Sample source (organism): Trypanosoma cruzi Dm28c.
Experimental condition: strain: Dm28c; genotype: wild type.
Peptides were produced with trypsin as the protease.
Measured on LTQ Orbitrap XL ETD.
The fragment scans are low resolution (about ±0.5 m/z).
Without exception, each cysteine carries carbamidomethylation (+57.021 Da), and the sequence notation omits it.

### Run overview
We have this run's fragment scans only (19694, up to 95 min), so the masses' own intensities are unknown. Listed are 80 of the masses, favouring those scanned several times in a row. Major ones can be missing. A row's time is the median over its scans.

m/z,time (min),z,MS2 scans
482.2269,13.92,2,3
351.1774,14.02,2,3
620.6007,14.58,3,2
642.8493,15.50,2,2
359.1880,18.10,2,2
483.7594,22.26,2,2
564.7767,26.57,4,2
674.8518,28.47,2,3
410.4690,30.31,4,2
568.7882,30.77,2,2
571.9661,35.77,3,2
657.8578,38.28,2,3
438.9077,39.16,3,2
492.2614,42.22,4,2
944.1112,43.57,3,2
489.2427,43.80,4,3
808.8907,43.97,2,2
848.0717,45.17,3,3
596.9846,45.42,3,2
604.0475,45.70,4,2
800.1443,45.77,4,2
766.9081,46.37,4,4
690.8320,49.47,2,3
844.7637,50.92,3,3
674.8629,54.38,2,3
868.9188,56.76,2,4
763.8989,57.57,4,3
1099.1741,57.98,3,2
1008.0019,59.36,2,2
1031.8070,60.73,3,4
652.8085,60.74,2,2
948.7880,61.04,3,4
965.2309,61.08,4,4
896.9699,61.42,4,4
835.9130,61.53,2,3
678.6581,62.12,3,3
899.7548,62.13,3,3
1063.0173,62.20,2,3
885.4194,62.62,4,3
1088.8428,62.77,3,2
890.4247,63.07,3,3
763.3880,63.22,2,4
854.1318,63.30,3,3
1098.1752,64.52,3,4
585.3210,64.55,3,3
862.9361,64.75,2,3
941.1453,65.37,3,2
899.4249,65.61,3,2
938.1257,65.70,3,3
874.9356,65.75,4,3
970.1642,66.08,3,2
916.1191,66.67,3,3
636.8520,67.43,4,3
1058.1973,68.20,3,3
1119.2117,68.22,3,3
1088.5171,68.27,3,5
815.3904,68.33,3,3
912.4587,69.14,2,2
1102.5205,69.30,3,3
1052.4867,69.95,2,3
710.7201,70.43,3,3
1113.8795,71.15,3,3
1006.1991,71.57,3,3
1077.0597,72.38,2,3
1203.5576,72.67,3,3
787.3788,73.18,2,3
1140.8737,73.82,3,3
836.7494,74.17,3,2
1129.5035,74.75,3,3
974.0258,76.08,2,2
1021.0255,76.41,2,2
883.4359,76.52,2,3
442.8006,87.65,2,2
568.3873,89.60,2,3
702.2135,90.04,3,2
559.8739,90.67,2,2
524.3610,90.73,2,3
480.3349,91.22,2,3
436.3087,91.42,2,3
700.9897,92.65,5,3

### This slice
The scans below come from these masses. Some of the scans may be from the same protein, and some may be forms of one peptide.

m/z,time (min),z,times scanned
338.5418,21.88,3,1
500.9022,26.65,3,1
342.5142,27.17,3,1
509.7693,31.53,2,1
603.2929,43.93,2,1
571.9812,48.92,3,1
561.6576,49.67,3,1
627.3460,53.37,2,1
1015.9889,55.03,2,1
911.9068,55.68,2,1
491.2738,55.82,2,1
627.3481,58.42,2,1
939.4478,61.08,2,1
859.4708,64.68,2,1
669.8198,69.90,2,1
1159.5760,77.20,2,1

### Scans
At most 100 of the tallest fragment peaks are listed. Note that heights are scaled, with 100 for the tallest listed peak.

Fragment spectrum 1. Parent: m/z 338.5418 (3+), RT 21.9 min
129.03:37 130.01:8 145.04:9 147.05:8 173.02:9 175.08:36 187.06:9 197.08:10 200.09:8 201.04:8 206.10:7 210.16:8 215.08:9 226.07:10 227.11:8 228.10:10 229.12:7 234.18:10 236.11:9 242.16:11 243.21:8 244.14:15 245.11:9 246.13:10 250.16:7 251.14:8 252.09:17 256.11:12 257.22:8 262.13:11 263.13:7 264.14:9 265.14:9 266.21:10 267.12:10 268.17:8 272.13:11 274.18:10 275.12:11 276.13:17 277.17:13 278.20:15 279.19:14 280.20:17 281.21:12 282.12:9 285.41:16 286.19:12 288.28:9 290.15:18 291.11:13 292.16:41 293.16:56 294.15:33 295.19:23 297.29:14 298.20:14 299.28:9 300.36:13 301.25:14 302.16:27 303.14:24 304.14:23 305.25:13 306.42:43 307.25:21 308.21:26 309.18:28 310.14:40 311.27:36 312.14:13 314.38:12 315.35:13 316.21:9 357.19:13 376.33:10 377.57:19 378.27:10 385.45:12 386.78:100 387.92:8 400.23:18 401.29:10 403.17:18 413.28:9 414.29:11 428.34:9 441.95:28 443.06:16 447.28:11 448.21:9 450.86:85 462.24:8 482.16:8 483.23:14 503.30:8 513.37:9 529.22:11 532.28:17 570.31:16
Assignment: LKDSGLRPK [very likely]
Assignments: 147.05 y1 | 244.14 y2 | 400.23 y3 | 513.37 y4 | 570.31 y5 | 386.78 y7^2 | 450.86 y8^2 | 242.16 b2 | 357.19 b3 | 251.14 b5^2 | 129.03 y1-H2O

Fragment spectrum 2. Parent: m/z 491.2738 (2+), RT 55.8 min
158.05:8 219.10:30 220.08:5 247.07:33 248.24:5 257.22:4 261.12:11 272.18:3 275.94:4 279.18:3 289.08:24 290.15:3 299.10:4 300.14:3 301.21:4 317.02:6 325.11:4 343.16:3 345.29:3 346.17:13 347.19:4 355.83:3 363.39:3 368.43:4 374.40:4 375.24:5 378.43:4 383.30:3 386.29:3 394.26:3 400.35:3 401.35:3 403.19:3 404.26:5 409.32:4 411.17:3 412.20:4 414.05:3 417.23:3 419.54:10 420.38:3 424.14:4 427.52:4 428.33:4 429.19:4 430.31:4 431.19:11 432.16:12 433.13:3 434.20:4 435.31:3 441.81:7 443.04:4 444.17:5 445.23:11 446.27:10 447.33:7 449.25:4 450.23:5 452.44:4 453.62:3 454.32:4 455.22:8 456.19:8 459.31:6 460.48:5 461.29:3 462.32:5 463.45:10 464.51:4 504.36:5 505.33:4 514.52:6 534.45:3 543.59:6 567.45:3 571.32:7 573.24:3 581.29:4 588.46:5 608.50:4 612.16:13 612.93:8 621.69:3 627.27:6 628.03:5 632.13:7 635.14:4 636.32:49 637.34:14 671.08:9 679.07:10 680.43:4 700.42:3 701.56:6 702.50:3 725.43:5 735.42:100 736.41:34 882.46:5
Assignment: VFVFDLNK [very likely]
Assignments: 261.12 y2 | 636.32 y5 | 735.42 y6 | 882.46 y7 | 247.07 b2 | 346.17 b3 | 219.10 a2 | 637.34 y5 iso1 | 736.41 y6 iso1

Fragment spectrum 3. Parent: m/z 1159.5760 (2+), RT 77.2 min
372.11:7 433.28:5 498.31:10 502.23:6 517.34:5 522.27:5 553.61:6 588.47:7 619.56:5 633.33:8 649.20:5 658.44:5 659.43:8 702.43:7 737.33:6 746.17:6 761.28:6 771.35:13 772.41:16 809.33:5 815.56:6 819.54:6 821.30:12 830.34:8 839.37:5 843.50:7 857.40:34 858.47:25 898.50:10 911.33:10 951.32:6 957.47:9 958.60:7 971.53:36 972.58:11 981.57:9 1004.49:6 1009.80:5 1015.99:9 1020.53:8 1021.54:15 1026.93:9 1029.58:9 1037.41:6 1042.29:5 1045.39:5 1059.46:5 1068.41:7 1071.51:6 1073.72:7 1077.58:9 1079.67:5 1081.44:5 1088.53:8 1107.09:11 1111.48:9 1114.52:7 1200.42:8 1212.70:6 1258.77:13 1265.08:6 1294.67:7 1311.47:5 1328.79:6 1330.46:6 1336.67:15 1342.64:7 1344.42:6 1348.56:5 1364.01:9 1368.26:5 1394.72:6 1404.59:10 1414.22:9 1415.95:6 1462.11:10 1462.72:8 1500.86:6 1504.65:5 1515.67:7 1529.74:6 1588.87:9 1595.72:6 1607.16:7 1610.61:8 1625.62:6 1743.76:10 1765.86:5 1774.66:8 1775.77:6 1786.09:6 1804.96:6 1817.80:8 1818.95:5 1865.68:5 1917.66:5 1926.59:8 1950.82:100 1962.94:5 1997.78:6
Assignment: no confident match

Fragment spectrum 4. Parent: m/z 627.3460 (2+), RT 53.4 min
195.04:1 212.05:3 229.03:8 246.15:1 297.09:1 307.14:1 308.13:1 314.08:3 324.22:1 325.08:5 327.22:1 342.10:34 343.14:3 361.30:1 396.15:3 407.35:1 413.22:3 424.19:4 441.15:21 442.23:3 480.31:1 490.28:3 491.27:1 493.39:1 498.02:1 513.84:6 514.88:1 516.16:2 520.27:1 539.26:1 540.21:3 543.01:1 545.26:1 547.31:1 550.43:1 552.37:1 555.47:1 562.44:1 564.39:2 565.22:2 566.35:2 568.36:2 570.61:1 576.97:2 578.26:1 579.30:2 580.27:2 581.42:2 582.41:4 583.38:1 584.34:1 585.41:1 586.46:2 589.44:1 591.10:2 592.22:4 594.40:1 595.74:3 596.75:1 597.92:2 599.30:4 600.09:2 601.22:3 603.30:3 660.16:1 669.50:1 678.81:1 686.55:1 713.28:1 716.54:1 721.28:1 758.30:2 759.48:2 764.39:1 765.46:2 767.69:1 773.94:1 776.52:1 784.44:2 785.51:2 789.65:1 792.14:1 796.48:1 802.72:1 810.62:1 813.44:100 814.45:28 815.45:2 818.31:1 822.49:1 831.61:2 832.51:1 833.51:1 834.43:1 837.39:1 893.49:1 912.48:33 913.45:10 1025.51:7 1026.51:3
Assignment: NNIVPILEDAR [near certain]
Assignments: 490.28 y4 | 603.30 y5 | 813.44 y7 | 912.48 y8 | 1025.51 y9 | 229.03 b2 | 342.10 b3 | 441.15 b4 | 212.05 b2-NH3 | 325.08 b3-NH3 | 424.19 b4-NH3 | 314.08 a3 | 413.22 a4 | 442.23 b4 iso1 | 491.27 y4 iso1 | 814.45 y7 iso1 | 913.45 y8 iso1 | 1026.51 y9 iso1

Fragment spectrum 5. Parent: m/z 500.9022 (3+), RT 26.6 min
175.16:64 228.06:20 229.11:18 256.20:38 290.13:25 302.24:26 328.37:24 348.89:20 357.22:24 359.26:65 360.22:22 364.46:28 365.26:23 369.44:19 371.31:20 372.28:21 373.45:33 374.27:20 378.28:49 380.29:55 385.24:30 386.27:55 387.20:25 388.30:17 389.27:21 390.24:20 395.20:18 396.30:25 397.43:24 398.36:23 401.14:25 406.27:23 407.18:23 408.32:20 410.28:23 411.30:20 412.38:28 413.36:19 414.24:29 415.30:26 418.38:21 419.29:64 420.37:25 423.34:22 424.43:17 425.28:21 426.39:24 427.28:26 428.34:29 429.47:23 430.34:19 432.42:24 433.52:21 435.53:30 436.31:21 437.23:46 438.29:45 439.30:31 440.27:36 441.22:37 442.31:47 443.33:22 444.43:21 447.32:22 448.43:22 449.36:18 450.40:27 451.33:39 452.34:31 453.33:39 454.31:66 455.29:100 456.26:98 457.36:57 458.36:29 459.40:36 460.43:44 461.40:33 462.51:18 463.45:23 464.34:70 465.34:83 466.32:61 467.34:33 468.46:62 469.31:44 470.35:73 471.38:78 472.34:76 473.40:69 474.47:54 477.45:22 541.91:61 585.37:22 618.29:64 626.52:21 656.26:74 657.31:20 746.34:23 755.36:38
Assignment: KDDPEAVQQAEDR [near certain]
Assignments: 175.16 y1 | 290.13 y2 | 419.29 y3 | 618.29 y5 | 746.34 y6 | 423.34 y7^2 | 359.26 b3 | 585.37 b5 | 656.26 b6 | 755.36 b7 | 378.28 b7^2 | 442.31 b8^2 | 541.91 b10^2 | 360.22 b3 iso1 | 420.37 y3 iso1 | 657.31 b6 iso1

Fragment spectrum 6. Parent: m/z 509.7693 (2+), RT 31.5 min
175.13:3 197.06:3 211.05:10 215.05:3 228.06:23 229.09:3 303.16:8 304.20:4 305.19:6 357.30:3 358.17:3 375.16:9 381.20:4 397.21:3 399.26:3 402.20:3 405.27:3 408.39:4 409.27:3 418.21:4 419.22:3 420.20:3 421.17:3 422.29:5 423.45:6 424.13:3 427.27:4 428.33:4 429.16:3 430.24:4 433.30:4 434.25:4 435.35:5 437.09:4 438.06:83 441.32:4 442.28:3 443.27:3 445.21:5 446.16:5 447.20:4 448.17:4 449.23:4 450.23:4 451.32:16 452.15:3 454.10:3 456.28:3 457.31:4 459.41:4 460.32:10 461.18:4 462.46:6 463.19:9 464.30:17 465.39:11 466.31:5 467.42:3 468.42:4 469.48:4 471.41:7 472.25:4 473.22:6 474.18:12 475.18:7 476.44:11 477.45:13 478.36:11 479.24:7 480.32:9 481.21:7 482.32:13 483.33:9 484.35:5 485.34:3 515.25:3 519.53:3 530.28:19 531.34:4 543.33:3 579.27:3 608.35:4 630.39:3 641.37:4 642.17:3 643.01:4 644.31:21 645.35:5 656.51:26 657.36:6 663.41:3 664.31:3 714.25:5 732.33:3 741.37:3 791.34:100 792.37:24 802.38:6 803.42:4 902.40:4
Assignment: VQFNPQGTK [near certain]
Assignments: 305.19 y3 | 433.30 y4 | 530.28 y5 | 644.31 y6 | 791.34 y7 | 460.32 y8^2 | 228.06 b2 | 375.16 b3 | 714.25 b6 | 902.40 y8-NH3 | 451.32 y8-H2O^2 | 211.05 b2-NH3 | 531.34 y5 iso1 | 645.35 y6 iso1 | 792.37 y7 iso1

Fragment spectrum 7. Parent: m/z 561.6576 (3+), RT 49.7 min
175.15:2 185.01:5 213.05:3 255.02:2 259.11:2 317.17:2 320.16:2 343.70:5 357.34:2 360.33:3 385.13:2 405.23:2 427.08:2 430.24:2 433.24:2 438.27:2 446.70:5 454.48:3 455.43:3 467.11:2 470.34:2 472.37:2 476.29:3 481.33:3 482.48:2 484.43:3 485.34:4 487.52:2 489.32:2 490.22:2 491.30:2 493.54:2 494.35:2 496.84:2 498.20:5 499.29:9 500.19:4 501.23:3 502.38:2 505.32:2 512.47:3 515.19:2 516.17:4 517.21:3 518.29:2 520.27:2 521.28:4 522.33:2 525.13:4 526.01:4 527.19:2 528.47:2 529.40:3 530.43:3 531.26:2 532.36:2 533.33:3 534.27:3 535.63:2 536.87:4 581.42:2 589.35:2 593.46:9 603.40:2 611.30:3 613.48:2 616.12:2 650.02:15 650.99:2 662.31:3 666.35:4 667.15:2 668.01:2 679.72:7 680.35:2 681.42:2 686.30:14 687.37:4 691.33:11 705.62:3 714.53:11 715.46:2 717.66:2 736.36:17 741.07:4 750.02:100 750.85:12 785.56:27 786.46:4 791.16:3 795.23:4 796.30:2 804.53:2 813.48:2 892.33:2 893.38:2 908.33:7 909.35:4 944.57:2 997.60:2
Assignment: LAAEIIKEEPLLSEK [near certain]
Assignments: 476.29 y4 | 686.30 y6 | 593.46 y10^2 | 650.02 y11^2 | 714.53 y12^2 | 750.02 y13^2 | 785.56 y14^2 | 185.01 b2 | 498.20 b5 | 611.30 b6 | 499.29 b9^2 | 687.37 y6 iso1

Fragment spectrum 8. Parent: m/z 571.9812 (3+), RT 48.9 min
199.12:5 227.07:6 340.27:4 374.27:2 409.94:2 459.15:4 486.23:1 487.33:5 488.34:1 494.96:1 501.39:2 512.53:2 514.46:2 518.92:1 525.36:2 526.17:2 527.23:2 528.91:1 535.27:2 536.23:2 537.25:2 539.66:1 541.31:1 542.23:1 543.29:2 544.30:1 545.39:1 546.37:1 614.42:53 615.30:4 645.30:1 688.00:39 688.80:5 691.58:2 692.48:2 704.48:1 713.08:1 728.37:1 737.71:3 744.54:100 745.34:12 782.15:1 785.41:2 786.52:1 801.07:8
Assignment: ILLFPEGNQEEIRR [very likely]
Assignments: 614.42 y10^2 | 409.94 y10^3 | 688.00 y11^2 | 744.54 y12^2 | 801.07 y13^2 | 227.07 b2 | 340.27 b3 | 487.33 b4 | 199.12 a2 | 488.34 b4 iso1

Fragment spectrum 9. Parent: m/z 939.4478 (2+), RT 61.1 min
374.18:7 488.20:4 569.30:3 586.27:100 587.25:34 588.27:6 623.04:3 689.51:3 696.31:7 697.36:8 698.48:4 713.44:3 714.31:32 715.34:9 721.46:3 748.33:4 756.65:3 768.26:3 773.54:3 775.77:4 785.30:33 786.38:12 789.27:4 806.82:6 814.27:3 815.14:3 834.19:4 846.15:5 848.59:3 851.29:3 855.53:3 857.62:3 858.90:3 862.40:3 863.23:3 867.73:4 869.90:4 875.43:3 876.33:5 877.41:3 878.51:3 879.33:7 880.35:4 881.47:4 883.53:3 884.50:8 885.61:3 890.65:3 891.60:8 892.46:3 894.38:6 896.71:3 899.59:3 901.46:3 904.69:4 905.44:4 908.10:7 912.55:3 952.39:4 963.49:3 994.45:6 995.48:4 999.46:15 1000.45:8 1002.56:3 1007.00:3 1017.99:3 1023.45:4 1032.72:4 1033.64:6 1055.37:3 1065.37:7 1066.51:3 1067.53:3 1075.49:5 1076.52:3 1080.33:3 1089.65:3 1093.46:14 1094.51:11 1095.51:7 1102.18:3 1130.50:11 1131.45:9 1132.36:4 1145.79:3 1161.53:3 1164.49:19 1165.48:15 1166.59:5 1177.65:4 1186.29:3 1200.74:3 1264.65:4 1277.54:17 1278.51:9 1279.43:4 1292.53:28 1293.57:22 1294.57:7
Assignment: LVDCIFMDVAQPDQAR [near certain]
Assignments: 374.18 y3 | 586.27 y5 | 714.31 y6 | 785.30 y7 | 884.50 y8 | 999.46 y9 | 1130.50 y10 | 1277.54 y11 | 488.20 b4 | 748.33 b6 | 879.33 b7 | 994.45 b8 | 1093.46 b9 | 1164.49 b10 | 1292.53 b11 | 1075.49 b9-H2O | 587.25 y5 iso1 | 715.34 y6 iso1 | 786.38 y7 iso1 | 880.35 b7 iso1 | 885.61 y8 iso1 | 995.48 b8 iso1 | 1000.45 y9 iso1 | 1076.52 b9-H2O iso1 | 1094.51 b9 iso1 | 1131.45 y10 iso1 | 1165.48 b10 iso1 | 1278.51 y11 iso1 | 1293.57 b11 iso1

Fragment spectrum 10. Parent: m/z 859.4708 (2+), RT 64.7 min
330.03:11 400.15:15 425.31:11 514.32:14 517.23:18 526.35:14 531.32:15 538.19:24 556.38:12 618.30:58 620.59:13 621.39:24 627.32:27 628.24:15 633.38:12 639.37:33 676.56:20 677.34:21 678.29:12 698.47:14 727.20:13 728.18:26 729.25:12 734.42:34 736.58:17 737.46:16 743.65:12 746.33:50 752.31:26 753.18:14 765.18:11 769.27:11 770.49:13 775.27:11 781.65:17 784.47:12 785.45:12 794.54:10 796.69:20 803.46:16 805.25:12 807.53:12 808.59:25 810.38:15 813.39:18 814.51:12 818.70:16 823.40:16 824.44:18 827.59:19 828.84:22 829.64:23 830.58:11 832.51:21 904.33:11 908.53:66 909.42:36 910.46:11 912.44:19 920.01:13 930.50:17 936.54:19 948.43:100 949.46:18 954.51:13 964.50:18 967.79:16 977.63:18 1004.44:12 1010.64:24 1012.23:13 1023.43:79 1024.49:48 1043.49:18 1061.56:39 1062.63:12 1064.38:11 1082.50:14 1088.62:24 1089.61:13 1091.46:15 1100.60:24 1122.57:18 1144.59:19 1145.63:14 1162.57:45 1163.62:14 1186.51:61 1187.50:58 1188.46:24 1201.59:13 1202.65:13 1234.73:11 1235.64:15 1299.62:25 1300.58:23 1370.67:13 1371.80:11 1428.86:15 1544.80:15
Assignment: TIDLLTLTTQTNLDR [near certain]
Assignments: 517.23 y4 | 618.30 y5 | 746.33 y6 | 948.43 y8 | 1061.56 y9 | 531.32 y9^2 | 1162.57 y10 | 330.03 b3 | 556.38 b5 | 770.49 b7 | 1100.60 b10 | 1201.59 b11 | 1428.86 b13 | 1043.49 y9-H2O | 1144.59 y10-H2O | 425.31 b4-H2O | 639.37 b6-H2O | 954.51 b9-H2O | 1082.50 b10-H2O | 949.46 y8 iso1 | 1062.63 y9 iso1 | 1145.63 y10-H2O iso1 | 1163.62 y10 iso1

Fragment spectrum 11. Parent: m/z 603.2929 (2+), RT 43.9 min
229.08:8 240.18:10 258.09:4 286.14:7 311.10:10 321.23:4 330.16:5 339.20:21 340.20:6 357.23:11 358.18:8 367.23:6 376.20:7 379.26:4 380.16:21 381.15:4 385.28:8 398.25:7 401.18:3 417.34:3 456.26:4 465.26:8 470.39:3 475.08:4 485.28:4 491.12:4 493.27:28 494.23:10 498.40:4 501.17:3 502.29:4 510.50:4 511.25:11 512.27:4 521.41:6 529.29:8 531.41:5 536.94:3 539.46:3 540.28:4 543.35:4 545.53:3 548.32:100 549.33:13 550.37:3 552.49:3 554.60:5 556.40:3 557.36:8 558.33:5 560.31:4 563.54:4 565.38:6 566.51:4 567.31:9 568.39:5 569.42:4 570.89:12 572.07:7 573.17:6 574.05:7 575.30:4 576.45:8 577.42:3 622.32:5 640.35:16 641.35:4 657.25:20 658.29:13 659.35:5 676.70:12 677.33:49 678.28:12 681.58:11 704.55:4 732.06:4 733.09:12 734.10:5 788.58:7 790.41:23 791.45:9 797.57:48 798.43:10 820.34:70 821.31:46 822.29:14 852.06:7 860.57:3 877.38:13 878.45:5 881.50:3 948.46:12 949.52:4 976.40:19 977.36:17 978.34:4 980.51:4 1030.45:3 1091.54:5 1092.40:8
Assignment: EQASLEPFER [very likely]
Assignments: 548.32 y4 | 677.33 y5 | 339.20 y5^2 | 790.41 y6 | 877.38 y7 | 948.46 y8 | 258.09 b2 | 529.29 b5 | 286.14 y2-H2O | 240.18 b2-H2O | 311.10 b3-H2O | 398.25 b4-H2O | 511.25 b5-H2O | 640.35 b6-H2O | 549.33 y4 iso1 | 678.28 y5 iso1 | 791.45 y6 iso1 | 878.45 y7 iso1 | 949.52 y8 iso1

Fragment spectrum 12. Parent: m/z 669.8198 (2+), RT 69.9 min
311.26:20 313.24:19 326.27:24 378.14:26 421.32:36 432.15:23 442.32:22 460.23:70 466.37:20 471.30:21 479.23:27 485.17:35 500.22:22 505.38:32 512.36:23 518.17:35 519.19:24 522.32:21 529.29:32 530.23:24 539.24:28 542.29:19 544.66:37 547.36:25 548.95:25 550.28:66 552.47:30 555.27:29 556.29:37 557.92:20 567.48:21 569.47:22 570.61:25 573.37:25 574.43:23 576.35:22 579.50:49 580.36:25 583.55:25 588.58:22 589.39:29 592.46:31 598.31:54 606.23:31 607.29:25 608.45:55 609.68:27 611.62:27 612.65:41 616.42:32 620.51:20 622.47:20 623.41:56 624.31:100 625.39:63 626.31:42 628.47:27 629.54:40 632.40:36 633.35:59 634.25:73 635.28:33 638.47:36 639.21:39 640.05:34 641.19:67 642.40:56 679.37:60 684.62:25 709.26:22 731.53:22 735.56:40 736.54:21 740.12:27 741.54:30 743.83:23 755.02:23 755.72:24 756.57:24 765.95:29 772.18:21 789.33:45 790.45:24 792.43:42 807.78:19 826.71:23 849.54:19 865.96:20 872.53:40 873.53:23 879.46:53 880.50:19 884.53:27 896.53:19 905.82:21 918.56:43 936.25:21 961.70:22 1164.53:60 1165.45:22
Assignment: [-17.0265]-QSNFSLEEFVR [near certain]
Assignments: 421.32 y3 | 550.28 y4 | 679.37 y5 | 792.43 y6 | 879.46 y7 | 313.24 b3 | 460.23 b4 | 789.33 b7 | 1164.53 b10 | 432.15 a4 | 790.45 b7 iso1 | 880.50 y7 iso1 | 1165.45 b10 iso1

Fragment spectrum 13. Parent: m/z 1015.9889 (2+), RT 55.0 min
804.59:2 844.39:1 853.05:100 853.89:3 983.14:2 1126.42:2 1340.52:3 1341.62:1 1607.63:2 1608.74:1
Assignment: YYPPGITLEYETSGGEVR [toss-up]
Assignments: 1340.52 y12 | 853.05 y16^2 | 1341.62 y12 iso1

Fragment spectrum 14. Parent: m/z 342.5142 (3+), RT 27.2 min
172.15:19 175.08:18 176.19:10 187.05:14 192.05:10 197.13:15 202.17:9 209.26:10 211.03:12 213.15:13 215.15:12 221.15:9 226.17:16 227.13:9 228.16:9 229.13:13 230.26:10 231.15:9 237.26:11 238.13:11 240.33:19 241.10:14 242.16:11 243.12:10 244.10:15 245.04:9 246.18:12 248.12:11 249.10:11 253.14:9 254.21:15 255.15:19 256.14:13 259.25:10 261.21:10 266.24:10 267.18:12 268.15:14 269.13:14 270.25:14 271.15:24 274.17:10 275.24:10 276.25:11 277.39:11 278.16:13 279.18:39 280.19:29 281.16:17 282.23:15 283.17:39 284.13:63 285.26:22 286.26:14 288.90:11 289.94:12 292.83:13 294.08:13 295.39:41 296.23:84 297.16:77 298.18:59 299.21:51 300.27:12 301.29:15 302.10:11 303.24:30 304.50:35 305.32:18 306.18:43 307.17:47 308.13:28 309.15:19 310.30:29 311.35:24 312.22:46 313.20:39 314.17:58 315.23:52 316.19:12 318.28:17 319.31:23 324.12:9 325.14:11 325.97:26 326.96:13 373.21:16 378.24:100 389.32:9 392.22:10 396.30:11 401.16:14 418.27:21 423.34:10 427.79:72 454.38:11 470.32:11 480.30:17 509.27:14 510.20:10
Assignment: GNVFQPHAR [near certain]
Assignments: 175.08 y1 | 246.18 y2 | 480.30 y4 | 304.50 y5^2 | 378.24 y6^2 | 427.79 y7^2 | 172.15 b2 | 271.15 b3 | 418.27 b4

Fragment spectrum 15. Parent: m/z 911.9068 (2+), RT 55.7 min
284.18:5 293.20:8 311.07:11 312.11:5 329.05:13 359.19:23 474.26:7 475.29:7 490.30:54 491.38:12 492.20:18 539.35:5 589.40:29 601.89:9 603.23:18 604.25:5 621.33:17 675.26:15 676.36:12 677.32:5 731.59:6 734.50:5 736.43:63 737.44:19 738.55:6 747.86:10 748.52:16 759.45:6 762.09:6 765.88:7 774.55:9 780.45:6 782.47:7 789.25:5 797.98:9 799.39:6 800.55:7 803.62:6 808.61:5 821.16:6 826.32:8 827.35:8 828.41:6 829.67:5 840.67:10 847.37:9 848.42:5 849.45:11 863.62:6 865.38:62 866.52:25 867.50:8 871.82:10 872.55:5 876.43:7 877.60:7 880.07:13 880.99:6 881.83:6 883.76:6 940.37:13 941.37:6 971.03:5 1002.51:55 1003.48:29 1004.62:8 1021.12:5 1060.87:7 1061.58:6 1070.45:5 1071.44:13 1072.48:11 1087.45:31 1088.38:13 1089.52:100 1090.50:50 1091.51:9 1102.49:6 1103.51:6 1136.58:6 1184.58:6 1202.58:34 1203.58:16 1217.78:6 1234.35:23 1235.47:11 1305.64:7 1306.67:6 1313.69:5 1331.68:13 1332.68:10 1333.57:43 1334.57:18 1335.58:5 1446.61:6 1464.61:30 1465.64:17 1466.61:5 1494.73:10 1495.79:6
Assignment: no peptide assigned

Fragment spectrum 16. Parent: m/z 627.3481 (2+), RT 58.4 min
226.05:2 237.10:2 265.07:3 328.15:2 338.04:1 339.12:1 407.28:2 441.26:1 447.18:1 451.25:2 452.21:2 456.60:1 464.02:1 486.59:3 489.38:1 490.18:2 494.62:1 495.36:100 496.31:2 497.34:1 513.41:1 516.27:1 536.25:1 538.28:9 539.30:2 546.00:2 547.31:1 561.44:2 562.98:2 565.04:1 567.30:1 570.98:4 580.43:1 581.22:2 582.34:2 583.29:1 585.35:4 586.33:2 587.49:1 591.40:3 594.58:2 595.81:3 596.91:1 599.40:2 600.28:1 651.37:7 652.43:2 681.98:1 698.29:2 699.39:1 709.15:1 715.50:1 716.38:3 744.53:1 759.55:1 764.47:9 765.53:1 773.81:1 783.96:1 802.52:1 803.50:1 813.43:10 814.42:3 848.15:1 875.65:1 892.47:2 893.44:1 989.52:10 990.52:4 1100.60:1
Assignment: YTPQLLSYLR [near certain]
Assignments: 451.25 y3 | 538.28 y4 | 651.37 y5 | 764.47 y6 | 892.47 y7 | 989.52 y8 | 495.36 y8^2 | 265.07 b2 | 716.38 b6 | 585.35 b5-H2O | 698.29 b6-H2O | 237.10 a2 | 539.30 y4 iso1 | 652.43 y5 iso1 | 765.53 y6 iso1 | 893.44 y7 iso1 | 990.52 y8 iso1

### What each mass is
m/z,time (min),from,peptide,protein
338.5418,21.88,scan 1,LKDSGLRPK,Fibrillarin (V5BS95)
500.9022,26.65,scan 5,KDDPEAVQQAEDR,Dynein intermediate chain (V5DSN6)
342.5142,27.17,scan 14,GNVFQPHAR,Fibrillarin (V5BS95)
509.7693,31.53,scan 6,VQFNPQGTK,Dynein assembly factor with WD repeat domains 1 (V5BP59)
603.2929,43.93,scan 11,EQASLEPFER,Fibrillarin (V5BS95)
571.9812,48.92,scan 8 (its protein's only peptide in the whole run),ILLFPEGNQEEIRR,Lectin (V5BJX4) (rests on one peptide)
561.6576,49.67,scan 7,LAAEIIKEEPLLSEK,Dynein assembly factor with WD repeat domains 1 (V5BP59)
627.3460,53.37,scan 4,NNIVPILEDAR,Fibrillarin (V5BS95)
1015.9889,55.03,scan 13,YYPPGITLEYETSGGEVR (uncertain),"Dynein assembly factor with WD repeat domains 1 (V5BP59), if the peptide is right"
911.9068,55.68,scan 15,unknown,-
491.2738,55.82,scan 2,VFVFDLNK,Dynein intermediate chain (V5DSN6)
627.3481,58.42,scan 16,YTPQLLSYLR,Dynein assembly factor with WD repeat domains 1 (V5BP59)
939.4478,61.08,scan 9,LVDCIFMDVAQPDQAR,Fibrillarin (V5BS95)
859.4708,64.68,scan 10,TIDLLTLTTQTNLDR,Dynein assembly factor with WD repeat domains 1 (V5BP59)
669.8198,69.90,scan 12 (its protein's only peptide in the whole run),[-17.0265]-QSNFSLEEFVR,Intraflagellar transport protein-like protein (V5B464) (rests on one peptide)
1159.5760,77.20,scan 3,unknown,-

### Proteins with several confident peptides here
- Scans 1, 4, 9, 11 and 14: 5 peptides of Fibrillarin (TCDM_00499, V5BS95). These scans cover residues 48-56, 173-183, 195-210 and 252-270 of its 284 residues.
- Scans 2 and 5: 2 peptides of Dynein intermediate chain (TCDM_00881, V5DSN6). These scans cover residues 95-107 and 571-578 of its 667 residues.
- Scans 6, 7, 10 and 16: 4 peptides of Dynein assembly factor with WD repeat domains 1 (TCDM_03263, V5BP59). These scans cover residues 30-69 and 354-362 of its 419 residues. Scan 13 may belong here too.